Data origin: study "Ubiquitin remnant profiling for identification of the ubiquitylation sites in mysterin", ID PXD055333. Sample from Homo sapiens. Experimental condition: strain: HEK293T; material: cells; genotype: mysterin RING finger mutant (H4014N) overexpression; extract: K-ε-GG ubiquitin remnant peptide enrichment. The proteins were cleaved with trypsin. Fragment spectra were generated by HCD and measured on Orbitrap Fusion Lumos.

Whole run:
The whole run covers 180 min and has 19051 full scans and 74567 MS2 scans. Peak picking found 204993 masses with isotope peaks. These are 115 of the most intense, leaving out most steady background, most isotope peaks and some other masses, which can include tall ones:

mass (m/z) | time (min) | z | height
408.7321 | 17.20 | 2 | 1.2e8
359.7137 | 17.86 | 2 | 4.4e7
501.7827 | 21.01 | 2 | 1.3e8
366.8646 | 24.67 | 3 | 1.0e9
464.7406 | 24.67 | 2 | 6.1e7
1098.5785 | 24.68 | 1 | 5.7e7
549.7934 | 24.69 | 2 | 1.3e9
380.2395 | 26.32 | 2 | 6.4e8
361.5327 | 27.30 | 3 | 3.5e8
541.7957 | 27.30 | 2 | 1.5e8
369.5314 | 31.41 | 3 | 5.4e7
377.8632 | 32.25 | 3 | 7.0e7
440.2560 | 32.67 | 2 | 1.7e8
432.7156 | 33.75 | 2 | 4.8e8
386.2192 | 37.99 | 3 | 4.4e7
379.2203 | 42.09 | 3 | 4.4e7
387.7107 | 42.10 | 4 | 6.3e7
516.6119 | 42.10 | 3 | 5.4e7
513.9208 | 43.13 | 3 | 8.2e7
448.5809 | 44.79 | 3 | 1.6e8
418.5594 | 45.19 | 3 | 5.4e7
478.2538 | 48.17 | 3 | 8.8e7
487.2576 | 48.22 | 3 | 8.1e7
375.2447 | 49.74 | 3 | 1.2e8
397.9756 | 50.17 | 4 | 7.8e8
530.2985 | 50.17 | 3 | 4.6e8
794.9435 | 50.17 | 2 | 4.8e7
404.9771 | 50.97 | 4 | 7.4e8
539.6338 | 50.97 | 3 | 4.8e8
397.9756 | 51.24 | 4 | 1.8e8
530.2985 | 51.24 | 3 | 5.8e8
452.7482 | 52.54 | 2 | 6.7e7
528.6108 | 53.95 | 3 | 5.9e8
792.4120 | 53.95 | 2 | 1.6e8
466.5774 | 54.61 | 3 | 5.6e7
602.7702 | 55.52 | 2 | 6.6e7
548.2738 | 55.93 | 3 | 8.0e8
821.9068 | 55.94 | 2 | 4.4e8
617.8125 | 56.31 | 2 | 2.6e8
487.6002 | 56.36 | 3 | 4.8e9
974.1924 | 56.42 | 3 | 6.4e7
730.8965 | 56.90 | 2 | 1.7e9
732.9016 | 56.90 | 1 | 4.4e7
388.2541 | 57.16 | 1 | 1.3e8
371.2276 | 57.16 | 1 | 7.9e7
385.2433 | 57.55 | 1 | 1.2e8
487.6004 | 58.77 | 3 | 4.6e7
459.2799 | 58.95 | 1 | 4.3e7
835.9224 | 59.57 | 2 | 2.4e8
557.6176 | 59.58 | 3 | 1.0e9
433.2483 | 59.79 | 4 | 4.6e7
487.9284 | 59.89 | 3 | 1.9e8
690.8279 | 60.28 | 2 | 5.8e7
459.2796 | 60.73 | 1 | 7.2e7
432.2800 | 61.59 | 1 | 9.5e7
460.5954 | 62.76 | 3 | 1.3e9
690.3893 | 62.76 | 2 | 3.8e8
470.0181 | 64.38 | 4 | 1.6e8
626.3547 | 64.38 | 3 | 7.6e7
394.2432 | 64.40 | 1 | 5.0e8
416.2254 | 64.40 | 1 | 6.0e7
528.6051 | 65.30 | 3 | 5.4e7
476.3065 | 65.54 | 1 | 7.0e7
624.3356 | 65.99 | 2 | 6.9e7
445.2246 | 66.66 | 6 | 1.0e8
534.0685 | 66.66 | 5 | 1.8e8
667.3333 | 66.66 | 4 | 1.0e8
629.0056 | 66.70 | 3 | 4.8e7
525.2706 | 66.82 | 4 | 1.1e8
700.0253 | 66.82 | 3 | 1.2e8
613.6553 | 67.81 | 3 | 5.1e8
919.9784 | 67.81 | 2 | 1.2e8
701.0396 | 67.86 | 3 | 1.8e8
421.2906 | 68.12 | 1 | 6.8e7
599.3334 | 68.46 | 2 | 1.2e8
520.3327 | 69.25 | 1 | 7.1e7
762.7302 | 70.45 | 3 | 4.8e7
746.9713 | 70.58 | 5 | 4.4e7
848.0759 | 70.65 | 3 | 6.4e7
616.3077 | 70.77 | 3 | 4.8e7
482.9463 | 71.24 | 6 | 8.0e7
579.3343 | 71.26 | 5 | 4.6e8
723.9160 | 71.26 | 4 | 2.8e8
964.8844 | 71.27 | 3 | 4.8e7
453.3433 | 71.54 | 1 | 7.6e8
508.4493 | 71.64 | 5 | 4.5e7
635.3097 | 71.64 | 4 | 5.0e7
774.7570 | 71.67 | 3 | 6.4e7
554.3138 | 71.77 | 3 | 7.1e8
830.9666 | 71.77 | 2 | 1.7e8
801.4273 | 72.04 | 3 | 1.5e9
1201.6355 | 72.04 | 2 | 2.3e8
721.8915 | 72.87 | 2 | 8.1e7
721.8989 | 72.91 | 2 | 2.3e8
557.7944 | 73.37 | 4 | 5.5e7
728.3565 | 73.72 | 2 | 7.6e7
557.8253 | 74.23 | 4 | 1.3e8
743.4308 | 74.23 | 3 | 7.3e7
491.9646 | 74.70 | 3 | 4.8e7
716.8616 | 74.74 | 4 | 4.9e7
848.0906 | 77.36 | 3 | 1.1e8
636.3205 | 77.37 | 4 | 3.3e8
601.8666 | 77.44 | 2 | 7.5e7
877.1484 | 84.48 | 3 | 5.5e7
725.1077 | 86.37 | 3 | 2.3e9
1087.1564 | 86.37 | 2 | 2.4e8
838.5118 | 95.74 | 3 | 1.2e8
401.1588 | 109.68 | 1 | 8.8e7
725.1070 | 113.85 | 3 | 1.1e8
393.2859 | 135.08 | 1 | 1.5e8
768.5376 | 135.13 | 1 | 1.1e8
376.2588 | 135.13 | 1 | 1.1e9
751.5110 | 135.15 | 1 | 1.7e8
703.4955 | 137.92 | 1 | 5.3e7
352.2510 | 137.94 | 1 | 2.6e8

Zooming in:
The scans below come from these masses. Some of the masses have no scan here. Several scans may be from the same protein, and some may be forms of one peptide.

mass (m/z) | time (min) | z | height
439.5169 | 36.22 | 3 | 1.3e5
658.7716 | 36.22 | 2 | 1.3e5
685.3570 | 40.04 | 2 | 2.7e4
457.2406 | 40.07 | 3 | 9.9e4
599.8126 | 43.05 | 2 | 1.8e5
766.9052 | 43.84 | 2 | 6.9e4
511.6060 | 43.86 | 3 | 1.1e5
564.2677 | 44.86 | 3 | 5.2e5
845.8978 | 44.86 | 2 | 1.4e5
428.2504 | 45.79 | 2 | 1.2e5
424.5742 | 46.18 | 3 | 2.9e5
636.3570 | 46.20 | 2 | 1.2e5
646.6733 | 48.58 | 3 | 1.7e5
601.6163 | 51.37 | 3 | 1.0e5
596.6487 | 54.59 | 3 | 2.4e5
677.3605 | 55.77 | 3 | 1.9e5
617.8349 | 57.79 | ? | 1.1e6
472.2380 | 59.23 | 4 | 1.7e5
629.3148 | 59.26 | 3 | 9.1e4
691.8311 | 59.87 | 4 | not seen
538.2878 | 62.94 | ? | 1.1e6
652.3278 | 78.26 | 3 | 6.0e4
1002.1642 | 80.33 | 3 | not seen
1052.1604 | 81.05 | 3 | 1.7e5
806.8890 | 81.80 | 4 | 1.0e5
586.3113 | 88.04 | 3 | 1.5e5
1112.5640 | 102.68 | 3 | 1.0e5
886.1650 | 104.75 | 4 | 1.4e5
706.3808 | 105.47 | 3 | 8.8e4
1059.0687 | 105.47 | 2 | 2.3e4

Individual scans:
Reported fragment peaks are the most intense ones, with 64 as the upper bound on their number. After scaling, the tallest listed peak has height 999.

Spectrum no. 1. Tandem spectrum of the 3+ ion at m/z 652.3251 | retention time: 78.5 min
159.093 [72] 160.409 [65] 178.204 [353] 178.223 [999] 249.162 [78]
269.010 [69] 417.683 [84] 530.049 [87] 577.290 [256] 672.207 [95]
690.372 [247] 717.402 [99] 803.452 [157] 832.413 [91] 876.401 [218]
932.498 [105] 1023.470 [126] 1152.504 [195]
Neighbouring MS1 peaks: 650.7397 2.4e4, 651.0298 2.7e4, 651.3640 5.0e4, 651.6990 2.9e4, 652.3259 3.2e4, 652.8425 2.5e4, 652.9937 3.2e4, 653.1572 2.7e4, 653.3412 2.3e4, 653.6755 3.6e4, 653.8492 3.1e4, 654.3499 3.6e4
Matches:
1) VRDFWDGFEIIC[Carbamidomethyl]K[GG]R 90%
From: Lysine-specific demethylase 3B (KDM3B, Q7LBC6)
Ions assigned: {"159.093": "W immonium", "577.290": "y3", "690.372": "y4", "803.452": "y5", "876.401": "b7", "932.498": "y6", "1023.470": "b8", "1152.504": "b9"}

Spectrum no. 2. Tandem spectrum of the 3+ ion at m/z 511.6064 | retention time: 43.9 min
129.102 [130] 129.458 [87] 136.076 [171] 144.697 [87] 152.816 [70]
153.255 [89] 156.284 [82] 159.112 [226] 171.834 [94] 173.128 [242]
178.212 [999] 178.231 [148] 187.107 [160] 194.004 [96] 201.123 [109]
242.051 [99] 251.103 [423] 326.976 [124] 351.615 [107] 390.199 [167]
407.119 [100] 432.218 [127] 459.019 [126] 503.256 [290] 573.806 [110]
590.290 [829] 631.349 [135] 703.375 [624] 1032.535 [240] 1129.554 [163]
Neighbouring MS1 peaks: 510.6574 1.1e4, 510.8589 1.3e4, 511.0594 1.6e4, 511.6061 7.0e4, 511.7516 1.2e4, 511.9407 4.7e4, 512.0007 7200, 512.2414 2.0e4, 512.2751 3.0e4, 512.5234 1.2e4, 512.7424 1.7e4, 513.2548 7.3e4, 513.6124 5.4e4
Matches:
1) VSSLNSK[GG]LSAQER 99%
From: ATP-dependent DNA helicase Q5 (RECQL5, O94762)
Ions assigned: {"159.112": "a2", "173.128": "int SL-CO", "187.107": "b2", "201.123": "int SL", "432.218": "y3", "503.256": "y4", "573.806": "y9++", "590.290": "y5", "703.375": "y6", "1032.535": "y8", "1129.554": "y9-NH3"}

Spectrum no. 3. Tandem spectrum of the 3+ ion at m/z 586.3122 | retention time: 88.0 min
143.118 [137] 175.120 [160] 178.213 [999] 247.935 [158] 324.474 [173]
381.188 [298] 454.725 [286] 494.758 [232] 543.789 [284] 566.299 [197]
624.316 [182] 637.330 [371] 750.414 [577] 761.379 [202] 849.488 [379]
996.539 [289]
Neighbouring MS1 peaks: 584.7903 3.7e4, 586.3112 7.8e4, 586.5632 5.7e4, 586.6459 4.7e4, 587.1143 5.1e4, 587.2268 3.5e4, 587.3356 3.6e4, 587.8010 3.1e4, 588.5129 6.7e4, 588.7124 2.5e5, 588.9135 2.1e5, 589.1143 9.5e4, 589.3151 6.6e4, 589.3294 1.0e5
Matches:
1) KSNFFHFVLALYDR 99%
From: Transcription factor COE2 (EBF2, Q9HAK2) (or a close relative)
Ions assigned: {"175.120": "y1", "381.188": "b6++", "454.725": "b7++", "566.299": "y4", "624.316": "b5", "637.330": "y5", "750.414": "y6", "761.379": "b6", "849.488": "y7", "996.539": "y8"}

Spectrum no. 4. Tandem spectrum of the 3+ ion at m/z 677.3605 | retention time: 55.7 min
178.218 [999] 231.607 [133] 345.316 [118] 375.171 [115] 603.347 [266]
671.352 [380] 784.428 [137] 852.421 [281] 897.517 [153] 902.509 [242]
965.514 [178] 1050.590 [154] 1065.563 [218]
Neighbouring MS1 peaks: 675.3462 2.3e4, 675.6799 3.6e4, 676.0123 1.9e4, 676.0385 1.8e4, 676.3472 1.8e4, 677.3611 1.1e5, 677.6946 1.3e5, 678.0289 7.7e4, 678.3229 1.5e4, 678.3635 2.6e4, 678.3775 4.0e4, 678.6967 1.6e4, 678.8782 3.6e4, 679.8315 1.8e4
Matches:
1) TGTALHEAALYGK[GG]TEVVR 60%
2) something else 40%
From: Caskin-2 (CASKIN2, Q8WXE0), if the peptide is right
Ions assigned: {"603.347": "y5", "671.352": "precursor-H2O+++", "852.421": "b9", "902.509": "y7", "965.514": "b10", "1065.563": "y8"}

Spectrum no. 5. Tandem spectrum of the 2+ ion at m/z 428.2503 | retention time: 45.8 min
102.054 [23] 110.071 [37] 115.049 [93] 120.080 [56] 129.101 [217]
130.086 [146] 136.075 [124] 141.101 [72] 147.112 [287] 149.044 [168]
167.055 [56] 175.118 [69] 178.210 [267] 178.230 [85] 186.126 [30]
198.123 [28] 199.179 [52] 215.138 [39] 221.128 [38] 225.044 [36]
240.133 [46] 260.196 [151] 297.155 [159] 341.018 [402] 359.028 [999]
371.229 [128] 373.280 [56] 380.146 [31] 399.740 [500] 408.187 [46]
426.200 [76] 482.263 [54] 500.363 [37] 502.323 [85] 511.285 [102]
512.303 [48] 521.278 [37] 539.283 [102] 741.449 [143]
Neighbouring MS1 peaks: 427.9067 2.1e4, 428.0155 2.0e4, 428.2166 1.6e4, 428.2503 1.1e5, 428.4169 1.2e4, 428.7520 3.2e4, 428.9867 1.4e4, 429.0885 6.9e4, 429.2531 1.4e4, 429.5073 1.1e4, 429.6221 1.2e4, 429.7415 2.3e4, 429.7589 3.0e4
Matches:
1) NPAAELIK 90%
From: Krueppel-like factor 15 (KLF15, Q9UIH9)
Ions assigned: {"102.054": "E immonium", "129.101": "y1-H2O", "130.086": "y1-NH3", "147.112": "y1", "260.196": "y2", "371.229": "y7++", "373.280": "y3", "502.323": "y4", "741.449": "y7"}

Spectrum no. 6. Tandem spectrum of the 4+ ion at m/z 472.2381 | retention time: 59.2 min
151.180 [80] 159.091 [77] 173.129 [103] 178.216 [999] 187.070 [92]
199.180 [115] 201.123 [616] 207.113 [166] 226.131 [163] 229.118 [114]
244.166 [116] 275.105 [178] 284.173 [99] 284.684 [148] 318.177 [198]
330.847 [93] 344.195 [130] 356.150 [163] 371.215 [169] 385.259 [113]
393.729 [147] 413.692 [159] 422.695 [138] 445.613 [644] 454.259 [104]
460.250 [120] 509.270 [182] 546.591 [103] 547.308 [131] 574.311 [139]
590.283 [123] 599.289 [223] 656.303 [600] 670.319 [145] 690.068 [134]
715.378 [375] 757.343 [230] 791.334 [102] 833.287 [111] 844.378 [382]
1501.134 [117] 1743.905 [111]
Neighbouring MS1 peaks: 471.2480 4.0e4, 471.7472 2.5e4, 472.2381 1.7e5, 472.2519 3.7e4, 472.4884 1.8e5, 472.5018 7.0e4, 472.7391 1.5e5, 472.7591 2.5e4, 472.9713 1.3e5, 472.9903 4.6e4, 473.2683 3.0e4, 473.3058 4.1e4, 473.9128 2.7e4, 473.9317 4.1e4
Matches:
1) LPK[GG]DFVDLSTGEDAHK 90%
From: Translation initiation factor eIF2 assembly protein (CDC123, O75794)
Ions assigned: {"284.173": "y2", "413.692": "y8-H2O++", "422.695": "y8++", "656.303": "y6", "715.378": "b5", "757.343": "y7", "844.378": "y8"}

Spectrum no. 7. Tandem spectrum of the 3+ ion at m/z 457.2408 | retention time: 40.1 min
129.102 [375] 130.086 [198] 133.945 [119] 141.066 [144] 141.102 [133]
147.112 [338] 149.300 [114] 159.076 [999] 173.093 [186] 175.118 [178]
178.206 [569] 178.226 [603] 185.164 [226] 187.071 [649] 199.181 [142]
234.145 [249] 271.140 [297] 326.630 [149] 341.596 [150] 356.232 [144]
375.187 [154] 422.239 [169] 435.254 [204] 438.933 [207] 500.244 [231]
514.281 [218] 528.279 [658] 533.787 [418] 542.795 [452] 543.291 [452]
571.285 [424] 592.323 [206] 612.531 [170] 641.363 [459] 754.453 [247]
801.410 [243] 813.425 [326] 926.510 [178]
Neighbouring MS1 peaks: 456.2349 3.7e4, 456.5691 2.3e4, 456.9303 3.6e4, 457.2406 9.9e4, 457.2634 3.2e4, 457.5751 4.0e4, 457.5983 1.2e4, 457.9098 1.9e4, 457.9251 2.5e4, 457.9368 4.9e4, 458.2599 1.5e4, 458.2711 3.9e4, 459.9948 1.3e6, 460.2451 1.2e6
Matches:
1) DAVGTLK[GG]AHESK 99%
From: Lysine-specific demethylase 3B (KDM3B, Q7LBC6)
Ions assigned: {"129.102": "y1-H2O", "130.086": "y1-NH3", "147.112": "y1", "159.076": "a2", "173.093": "y3-H2O++", "187.071": "b2", "234.145": "y2", "356.232": "int LK[GG]", "500.244": "y4", "514.281": "y8++", "533.787": "y9-H2O++", "542.795": "y9++", "571.285": "y5", "592.323": "y10++", "813.425": "y6", "926.510": "y7"}

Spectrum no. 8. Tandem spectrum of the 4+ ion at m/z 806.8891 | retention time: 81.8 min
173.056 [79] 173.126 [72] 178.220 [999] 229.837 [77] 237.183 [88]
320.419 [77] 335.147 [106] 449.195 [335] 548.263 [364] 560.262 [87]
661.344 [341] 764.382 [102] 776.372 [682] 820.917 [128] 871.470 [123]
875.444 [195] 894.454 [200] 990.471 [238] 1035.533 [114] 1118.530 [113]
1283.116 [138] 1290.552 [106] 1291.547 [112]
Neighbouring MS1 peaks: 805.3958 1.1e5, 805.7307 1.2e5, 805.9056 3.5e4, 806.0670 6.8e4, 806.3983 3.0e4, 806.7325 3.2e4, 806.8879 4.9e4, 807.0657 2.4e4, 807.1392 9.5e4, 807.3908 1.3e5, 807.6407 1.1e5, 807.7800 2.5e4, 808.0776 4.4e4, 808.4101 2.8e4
Matches:
1) LK[GG]SELWKPEAFSQEFGDQDVDLVNC[Carbamidomethyl]R 80%
2) LKSELWK[GG]PEAFSQEFGDQDVDLVNC[Carbamidomethyl]R 10%
The site of the modification is ambiguous.
From: Lysine-specific demethylase 3B (KDM3B, Q7LBC6)
Ions assigned for the leading candidate: {"173.056": "int GD", "335.147": "y2", "449.195": "y3", "548.263": "y4", "661.344": "y5", "776.372": "y6", "871.470": "b6", "875.444": "y7", "894.454": "b14++", "990.471": "y8", "1118.530": "y9"}

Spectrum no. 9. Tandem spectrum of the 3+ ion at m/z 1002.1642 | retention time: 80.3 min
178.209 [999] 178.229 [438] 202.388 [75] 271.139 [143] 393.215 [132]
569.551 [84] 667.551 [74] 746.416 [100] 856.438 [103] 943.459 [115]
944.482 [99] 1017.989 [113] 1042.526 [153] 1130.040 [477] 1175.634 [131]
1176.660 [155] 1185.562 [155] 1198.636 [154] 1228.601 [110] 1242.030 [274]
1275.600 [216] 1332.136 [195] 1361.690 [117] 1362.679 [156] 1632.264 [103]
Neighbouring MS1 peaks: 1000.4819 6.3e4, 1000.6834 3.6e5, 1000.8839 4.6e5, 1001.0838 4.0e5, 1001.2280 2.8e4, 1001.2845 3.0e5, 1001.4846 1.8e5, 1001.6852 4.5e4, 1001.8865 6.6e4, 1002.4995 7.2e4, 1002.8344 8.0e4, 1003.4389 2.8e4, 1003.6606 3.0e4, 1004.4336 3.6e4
Matches:
1) VK[GG]IYQPEGEEGWLYGVVSHQDSITR 90%
From: Lysine-specific demethylase 3B (KDM3B, Q7LBC6)
Ions assigned: {"746.416": "b5", "856.438": "y7", "943.459": "y8", "1042.526": "y9", "1130.040": "y20++", "1185.562": "y21-NH3++", "1198.636": "y11", "1275.600": "y22++", "1332.136": "y23++", "1361.690": "y12"}

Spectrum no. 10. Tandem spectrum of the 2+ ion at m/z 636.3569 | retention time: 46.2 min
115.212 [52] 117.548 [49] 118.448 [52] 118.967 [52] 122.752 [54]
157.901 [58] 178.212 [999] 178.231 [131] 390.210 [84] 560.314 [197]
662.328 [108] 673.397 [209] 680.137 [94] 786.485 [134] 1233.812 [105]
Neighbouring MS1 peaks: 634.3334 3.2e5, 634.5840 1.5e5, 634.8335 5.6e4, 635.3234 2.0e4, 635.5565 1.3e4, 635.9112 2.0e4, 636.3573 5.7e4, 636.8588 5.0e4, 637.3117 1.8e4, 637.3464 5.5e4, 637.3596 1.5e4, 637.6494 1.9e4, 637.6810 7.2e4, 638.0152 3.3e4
Matches:
1) ENK[GG]LIGISQR 90%
From: Translation initiation factor eIF2 assembly protein (CDC123, O75794)
Ions assigned: {"390.210": "y3", "560.314": "y5", "673.397": "y6", "786.485": "y7"}

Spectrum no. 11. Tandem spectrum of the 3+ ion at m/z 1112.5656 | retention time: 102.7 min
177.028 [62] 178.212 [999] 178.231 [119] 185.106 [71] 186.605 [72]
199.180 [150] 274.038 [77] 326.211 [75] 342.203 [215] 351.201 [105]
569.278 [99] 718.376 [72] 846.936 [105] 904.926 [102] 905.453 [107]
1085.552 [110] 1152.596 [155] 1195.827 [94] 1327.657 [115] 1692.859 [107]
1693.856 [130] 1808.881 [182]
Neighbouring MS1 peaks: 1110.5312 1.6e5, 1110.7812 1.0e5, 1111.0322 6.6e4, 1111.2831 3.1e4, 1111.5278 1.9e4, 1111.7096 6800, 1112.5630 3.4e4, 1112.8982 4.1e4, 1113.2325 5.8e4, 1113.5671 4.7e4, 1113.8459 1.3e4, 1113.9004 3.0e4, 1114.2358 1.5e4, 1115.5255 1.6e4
Matches:
1) LIDLNNGEGQIFTIDGPLC[Carbamidomethyl]LK[GG]NVQSMFGK 60%
2) something else 40%
From: Integrator complex subunit 14 (INTS14, Q96SY0), if the peptide is right
Ions assigned: {"199.180": "a2", "342.203": "b3", "351.201": "y3", "569.278": "y5", "846.936": "y14++", "1152.596": "y9", "1692.859": "y14", "1693.856": "y14 iso1"}

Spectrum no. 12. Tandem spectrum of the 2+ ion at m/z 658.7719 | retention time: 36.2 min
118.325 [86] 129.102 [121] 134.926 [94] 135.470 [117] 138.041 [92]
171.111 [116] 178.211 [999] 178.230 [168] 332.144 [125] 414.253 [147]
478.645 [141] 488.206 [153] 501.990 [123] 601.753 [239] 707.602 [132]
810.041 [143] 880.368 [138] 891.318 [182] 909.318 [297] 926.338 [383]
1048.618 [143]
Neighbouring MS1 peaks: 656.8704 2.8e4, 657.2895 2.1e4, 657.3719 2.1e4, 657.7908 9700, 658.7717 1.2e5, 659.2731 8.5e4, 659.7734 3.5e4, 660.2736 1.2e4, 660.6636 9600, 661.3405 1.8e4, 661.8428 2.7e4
Matches:
1) SREDC[Carbamidomethyl]C[Carbamidomethyl]TK[GG]F 90%
From: Neuronal membrane glycoprotein M6-b (GPM6B, Q13491)
Ions assigned: {"488.206": "b4", "891.318": "b7-H2O", "909.318": "b7", "926.338": "y6-H2O"}

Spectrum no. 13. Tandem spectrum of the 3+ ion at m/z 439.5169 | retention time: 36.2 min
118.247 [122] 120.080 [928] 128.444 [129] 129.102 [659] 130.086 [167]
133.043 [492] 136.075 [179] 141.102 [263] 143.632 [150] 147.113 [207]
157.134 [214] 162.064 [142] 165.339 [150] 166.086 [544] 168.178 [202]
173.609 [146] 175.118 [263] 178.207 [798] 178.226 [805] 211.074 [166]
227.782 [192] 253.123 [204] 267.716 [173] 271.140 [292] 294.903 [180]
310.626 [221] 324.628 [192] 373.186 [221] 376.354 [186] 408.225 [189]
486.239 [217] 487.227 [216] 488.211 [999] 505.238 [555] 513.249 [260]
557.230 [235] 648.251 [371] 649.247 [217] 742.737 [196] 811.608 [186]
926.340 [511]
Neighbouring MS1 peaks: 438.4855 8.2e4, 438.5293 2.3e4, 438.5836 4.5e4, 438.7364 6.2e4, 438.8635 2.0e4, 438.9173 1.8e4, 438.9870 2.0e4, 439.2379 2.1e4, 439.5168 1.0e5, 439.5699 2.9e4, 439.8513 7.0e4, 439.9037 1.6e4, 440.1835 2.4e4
Matches:
1) SREDC[Carbamidomethyl]C[Carbamidomethyl]TK[GG]F 99%
From: Neuronal membrane glycoprotein M6-b (GPM6B, Q13491)
Ions assigned: {"120.080": "F immonium", "133.043": "C(cam) immonium", "166.086": "y1", "324.628": "b5++", "373.186": "b3", "408.225": "y2", "488.211": "b4", "648.251": "b5", "926.340": "y6-H2O"}

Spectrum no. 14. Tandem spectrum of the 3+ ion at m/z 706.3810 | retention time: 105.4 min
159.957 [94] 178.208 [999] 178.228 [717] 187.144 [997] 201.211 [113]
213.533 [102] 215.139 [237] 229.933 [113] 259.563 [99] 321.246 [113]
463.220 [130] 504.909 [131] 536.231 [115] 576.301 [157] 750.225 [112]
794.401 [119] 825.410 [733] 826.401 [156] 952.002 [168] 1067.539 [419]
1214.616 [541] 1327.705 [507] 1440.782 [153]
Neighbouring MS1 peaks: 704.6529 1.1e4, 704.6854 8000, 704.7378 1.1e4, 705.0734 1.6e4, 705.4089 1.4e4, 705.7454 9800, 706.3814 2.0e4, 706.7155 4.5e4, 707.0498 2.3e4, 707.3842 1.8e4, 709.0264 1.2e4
Matches:
1) TLSDIFLLFK[GG]SSDFITR 90%
From: Translation initiation factor eIF2 assembly protein (CDC123, O75794)
Ions assigned: {"187.144": "a2", "215.139": "b2", "463.220": "int SDIF", "825.410": "y7", "952.002": "y15++", "1067.539": "y8", "1214.616": "y9", "1327.705": "y10", "1440.782": "y11"}

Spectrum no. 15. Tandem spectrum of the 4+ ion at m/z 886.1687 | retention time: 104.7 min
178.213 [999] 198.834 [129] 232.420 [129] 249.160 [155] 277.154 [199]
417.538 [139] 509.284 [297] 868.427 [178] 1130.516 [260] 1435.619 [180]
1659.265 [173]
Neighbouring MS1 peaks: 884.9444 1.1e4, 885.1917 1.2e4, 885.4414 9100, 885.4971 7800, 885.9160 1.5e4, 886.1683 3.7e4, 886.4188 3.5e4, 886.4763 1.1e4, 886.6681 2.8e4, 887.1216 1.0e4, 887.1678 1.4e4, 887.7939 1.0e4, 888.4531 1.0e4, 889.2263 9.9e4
Matches:
1) YILANVGDQFC[Carbamidomethyl]QLVMSEK[GG]EAMMMVEPHQK with an M+1 precursor 60%
2) something else 40%
From: Lysine-specific demethylase 3B (KDM3B, Q7LBC6), if the peptide is right
Ions assigned: {"249.160": "a2", "277.154": "b2", "509.284": "y4", "868.427": "y7", "1130.516": "y9"}

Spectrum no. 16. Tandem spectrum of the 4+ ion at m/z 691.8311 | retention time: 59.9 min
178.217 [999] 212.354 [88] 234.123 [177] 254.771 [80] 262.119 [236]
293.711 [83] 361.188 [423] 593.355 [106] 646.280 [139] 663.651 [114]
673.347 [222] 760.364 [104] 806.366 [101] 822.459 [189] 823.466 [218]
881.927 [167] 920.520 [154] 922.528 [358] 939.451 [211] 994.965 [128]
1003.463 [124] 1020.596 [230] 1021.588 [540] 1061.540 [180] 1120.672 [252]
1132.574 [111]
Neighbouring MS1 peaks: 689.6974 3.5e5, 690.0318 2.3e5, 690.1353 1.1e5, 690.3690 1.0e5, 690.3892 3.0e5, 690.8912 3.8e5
Matches:
1) QSGEPFLQDGSC[Carbamidomethyl]INVAPHLHK[GG]C[Carbamidomethyl]R 90%
From: Lysine-specific demethylase 3B (KDM3B, Q7LBC6)
Ions assigned: {"646.280": "b6", "673.347": "y10++", "881.927": "y14++", "939.451": "y15++", "994.965": "y16-NH3++", "1003.463": "y16++", "1061.540": "y7", "1132.574": "y8"}

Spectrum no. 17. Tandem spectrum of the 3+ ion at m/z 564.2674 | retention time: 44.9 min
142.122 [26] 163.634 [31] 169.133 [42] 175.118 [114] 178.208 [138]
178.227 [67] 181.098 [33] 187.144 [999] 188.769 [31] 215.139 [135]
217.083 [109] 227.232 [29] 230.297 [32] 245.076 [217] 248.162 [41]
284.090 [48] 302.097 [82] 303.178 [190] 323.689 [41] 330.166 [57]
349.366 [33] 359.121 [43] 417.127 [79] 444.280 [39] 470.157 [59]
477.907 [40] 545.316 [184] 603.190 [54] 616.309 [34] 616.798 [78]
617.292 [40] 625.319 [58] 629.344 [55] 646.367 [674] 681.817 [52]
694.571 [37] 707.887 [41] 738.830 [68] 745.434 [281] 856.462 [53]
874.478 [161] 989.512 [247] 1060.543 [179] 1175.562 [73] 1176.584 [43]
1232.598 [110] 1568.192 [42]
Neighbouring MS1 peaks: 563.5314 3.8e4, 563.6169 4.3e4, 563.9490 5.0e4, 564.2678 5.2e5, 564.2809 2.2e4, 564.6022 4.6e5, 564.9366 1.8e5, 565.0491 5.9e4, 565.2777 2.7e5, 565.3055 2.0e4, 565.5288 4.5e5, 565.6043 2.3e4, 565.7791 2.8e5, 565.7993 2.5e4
Matches:
1) TIDEGDADEVTK[GG]QR 99%
From: Lysine-specific demethylase 3B (KDM3B, Q7LBC6)
Ions assigned: {"175.118": "y1", "187.144": "a2", "215.139": "b2", "217.083": "int DE-CO", "245.076": "int DE", "284.090": "int DEG-H2O", "302.097": "int DEG", "303.178": "y2", "323.689": "y4++", "330.166": "b3", "359.121": "int GDAD", "417.127": "int DEGD", "545.316": "y3", "616.798": "y10++", "629.344": "y4-NH3", "646.367": "y4", "738.830": "y12++", "745.434": "y5", "856.462": "y6-H2O", "874.478": "y6", "989.512": "y7", "1060.543": "y8", "1175.562": "y9", "1232.598": "y10"}

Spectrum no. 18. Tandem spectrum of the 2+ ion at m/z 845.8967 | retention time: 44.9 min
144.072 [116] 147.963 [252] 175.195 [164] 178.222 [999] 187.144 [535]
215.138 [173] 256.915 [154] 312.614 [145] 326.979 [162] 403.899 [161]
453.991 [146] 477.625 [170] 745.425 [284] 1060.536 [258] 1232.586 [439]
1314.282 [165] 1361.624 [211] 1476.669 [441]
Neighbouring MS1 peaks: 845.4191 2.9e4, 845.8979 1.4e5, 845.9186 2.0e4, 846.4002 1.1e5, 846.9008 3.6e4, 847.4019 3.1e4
Same neutral mass as scan 17, in a different charge state and at about the same time. The peaks in common include scan 17's b2, y5, y8 and y10.
Matches:
1) TIDEGDADEVTK[GG]QR 90%
From: Lysine-specific demethylase 3B (KDM3B, Q7LBC6)
Ions assigned: {"187.144": "a2", "215.138": "b2", "745.425": "y5", "1060.536": "y8", "1232.586": "y10", "1361.624": "y11", "1476.669": "y12"}

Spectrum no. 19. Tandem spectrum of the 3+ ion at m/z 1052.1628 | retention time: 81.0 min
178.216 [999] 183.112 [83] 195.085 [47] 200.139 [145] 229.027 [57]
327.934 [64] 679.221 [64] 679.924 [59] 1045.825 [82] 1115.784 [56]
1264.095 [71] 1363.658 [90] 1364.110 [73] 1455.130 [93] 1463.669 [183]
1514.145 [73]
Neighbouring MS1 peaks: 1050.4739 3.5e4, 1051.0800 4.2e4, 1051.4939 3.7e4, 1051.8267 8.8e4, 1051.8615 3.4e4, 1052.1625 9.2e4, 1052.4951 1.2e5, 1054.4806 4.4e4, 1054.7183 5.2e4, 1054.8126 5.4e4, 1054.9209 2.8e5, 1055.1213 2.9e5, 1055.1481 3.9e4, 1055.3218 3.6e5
Matches: no confident match

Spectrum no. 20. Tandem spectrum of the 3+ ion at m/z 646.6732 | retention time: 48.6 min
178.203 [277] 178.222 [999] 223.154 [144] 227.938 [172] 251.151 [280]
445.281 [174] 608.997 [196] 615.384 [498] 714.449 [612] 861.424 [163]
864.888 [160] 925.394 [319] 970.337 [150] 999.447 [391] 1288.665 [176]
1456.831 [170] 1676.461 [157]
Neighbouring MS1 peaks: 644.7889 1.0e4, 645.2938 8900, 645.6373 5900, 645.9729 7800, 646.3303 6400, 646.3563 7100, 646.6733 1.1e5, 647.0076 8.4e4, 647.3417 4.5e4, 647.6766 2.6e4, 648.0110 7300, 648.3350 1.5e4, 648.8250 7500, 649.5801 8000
Matches:
1) HLQDASGTDGK[GG]VAVNLAK 90%
From: Protein GPR108 (GPR108, Q9NPR9)
Ions assigned: {"223.154": "a2", "251.151": "b2", "445.281": "y4", "615.384": "y6", "714.449": "y7", "925.394": "b9"}

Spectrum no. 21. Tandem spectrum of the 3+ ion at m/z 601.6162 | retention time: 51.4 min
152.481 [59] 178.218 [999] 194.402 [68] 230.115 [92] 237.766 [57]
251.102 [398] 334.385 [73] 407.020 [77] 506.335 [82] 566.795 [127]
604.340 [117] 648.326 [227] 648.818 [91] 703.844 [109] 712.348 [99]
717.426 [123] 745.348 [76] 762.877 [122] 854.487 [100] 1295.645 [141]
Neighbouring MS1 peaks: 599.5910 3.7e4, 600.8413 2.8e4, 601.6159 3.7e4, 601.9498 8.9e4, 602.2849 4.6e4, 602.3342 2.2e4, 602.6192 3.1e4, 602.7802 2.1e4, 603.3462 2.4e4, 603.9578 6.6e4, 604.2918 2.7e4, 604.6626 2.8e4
Matches:
1) DYTQYYDHISK[GG]QK 80%
2) DYTQYYDHISKQK[GG] 15%
The site of the modification is ambiguous.
From: Translation initiation factor eIF2 assembly protein (CDC123, O75794)
Ions assigned for the leading candidate: {"230.115": "int TQ", "251.102": "a2", "566.795": "y8++", "604.340": "y4", "648.326": "y9++", "703.844": "y10-NH3++", "712.348": "y10++", "717.426": "y5", "762.877": "y11++", "854.487": "y6", "1295.645": "y9"}

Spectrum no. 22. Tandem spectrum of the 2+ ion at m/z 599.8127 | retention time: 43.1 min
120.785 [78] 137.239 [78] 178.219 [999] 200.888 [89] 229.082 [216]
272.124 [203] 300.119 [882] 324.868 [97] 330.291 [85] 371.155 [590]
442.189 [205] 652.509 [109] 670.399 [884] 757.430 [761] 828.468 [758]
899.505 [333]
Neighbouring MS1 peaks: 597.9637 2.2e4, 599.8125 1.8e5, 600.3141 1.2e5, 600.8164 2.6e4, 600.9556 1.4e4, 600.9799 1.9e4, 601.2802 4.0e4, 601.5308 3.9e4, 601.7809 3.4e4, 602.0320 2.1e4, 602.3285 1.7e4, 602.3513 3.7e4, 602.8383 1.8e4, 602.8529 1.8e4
Matches:
1) [Acetyl]-ADAAASPVGK[GG]R 99%
From: Lysine-specific demethylase 3B (KDM3B, Q7LBC6)
Ions assigned: {"229.082": "b2", "272.124": "a3", "300.119": "b3", "371.155": "b4", "442.189": "b5", "670.399": "y5", "757.430": "y6", "828.468": "y7", "899.505": "y8"}

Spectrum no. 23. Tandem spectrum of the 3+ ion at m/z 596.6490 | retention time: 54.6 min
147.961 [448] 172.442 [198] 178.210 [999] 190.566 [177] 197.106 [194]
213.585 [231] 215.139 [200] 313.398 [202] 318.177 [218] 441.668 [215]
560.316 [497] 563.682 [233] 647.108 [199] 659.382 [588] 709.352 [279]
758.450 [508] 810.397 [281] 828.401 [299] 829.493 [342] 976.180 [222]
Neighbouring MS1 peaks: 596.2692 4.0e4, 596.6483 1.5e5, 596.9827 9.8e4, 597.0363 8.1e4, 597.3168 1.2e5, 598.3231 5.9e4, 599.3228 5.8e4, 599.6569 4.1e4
Matches:
1) TPLQESATMAVVK[GG]GNK 90%
From: ATP-dependent DNA helicase Q5 (RECQL5, O94762)
Ions assigned: {"318.177": "y3", "560.316": "y4", "659.382": "y5", "709.352": "b7-H2O", "758.450": "y6", "810.397": "b8-H2O", "828.401": "b8", "829.493": "y7"}

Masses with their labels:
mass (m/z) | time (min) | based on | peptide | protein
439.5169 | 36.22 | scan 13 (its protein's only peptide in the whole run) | SREDC[Carbamidomethyl]C[Carbamidomethyl]TK[GG]F | GPM6B (rests on one peptide)
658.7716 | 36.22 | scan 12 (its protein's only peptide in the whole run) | SREDC[Carbamidomethyl]C[Carbamidomethyl]TK[GG]F | GPM6B (rests on one peptide)
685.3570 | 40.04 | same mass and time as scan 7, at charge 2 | DAVGTLK[GG]AHESK | KDM3B
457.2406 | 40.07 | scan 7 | DAVGTLK[GG]AHESK | KDM3B
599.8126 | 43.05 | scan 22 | [Acetyl]-ADAAASPVGK[GG]R | KDM3B
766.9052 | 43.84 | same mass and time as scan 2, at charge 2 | VSSLNSK[GG]LSAQER | RECQL5
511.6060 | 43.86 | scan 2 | VSSLNSK[GG]LSAQER | RECQL5
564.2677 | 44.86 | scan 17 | TIDEGDADEVTK[GG]QR | KDM3B
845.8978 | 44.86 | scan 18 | TIDEGDADEVTK[GG]QR | KDM3B
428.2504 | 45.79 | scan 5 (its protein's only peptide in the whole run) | NPAAELIK | KLF15 (rests on one peptide)
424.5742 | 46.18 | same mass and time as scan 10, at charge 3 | ENK[GG]LIGISQR | CDC123
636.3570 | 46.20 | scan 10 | ENK[GG]LIGISQR | CDC123
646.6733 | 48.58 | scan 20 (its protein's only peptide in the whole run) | HLQDASGTDGK[GG]VAVNLAK | GPR108 (rests on one peptide)
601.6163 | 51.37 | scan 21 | DYTQYYDHISK[GG]QK (site uncertain) | CDC123
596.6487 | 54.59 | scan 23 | TPLQESATMAVVK[GG]GNK | RECQL5
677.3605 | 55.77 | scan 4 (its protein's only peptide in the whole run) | TGTALHEAALYGK[GG]TEVVR (uncertain) | CASKIN2, if the peptide is right (rests on one peptide)
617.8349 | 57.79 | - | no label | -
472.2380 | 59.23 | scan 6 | LPK[GG]DFVDLSTGEDAHK | CDC123
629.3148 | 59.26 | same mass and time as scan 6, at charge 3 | LPK[GG]DFVDLSTGEDAHK | CDC123
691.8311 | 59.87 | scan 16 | QSGEPFLQDGSC[Carbamidomethyl]INVAPHLHK[GG]C[Carbamidomethyl]R | KDM3B
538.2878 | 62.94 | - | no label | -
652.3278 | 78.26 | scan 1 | VRDFWDGFEIIC[Carbamidomethyl]K[GG]R | KDM3B
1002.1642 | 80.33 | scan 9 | VK[GG]IYQPEGEEGWLYGVVSHQDSITR | KDM3B
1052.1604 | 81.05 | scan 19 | no label | -
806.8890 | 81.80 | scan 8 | LK[GG]SELWKPEAFSQEFGDQDVDLVNC[Carbamidomethyl]R (site uncertain) | KDM3B
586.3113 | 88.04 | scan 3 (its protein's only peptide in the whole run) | KSNFFHFVLALYDR | EBF2 (or a close relative) (rests on one peptide)
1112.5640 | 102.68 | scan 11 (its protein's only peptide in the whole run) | LIDLNNGEGQIFTIDGPLC[Carbamidomethyl]LK[GG]NVQSMFGK (uncertain) | INTS14, if the peptide is right (rests on one peptide)
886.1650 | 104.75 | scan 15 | YILANVGDQFC[Carbamidomethyl]QLVMSEK[GG]EAMMMVEPHQK with an M+1 precursor (uncertain) | KDM3B, if the peptide is right
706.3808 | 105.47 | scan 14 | TLSDIFLLFK[GG]SSDFITR | CDC123
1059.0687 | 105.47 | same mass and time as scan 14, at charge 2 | TLSDIFLLFK[GG]SSDFITR | CDC123

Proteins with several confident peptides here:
- Scans 1, 7, 8, 9, 16, 17, 18 and 22: 7 peptides of Lysine-specific demethylase 3B (KDM3B, Q7LBC6). These scans cover residues 2-12, 203-227, 893-915, 1424-1449, 1459-1472, 1589-1602 and 1746-1757 of its 1761 residues. Scan 15 may belong here too.
- Scans 2 and 23: 2 peptides of ATP-dependent DNA helicase Q5 (RECQL5, O94762). These scans cover residues 31-46 and 97-109 of its 991 residues.
- Scans 6, 10, 14 and 21: 4 peptides of Translation initiation factor eIF2 assembly protein (CDC123, O75794). These scans cover residues 126-142, 184-206 and 306-321 of its 336 residues.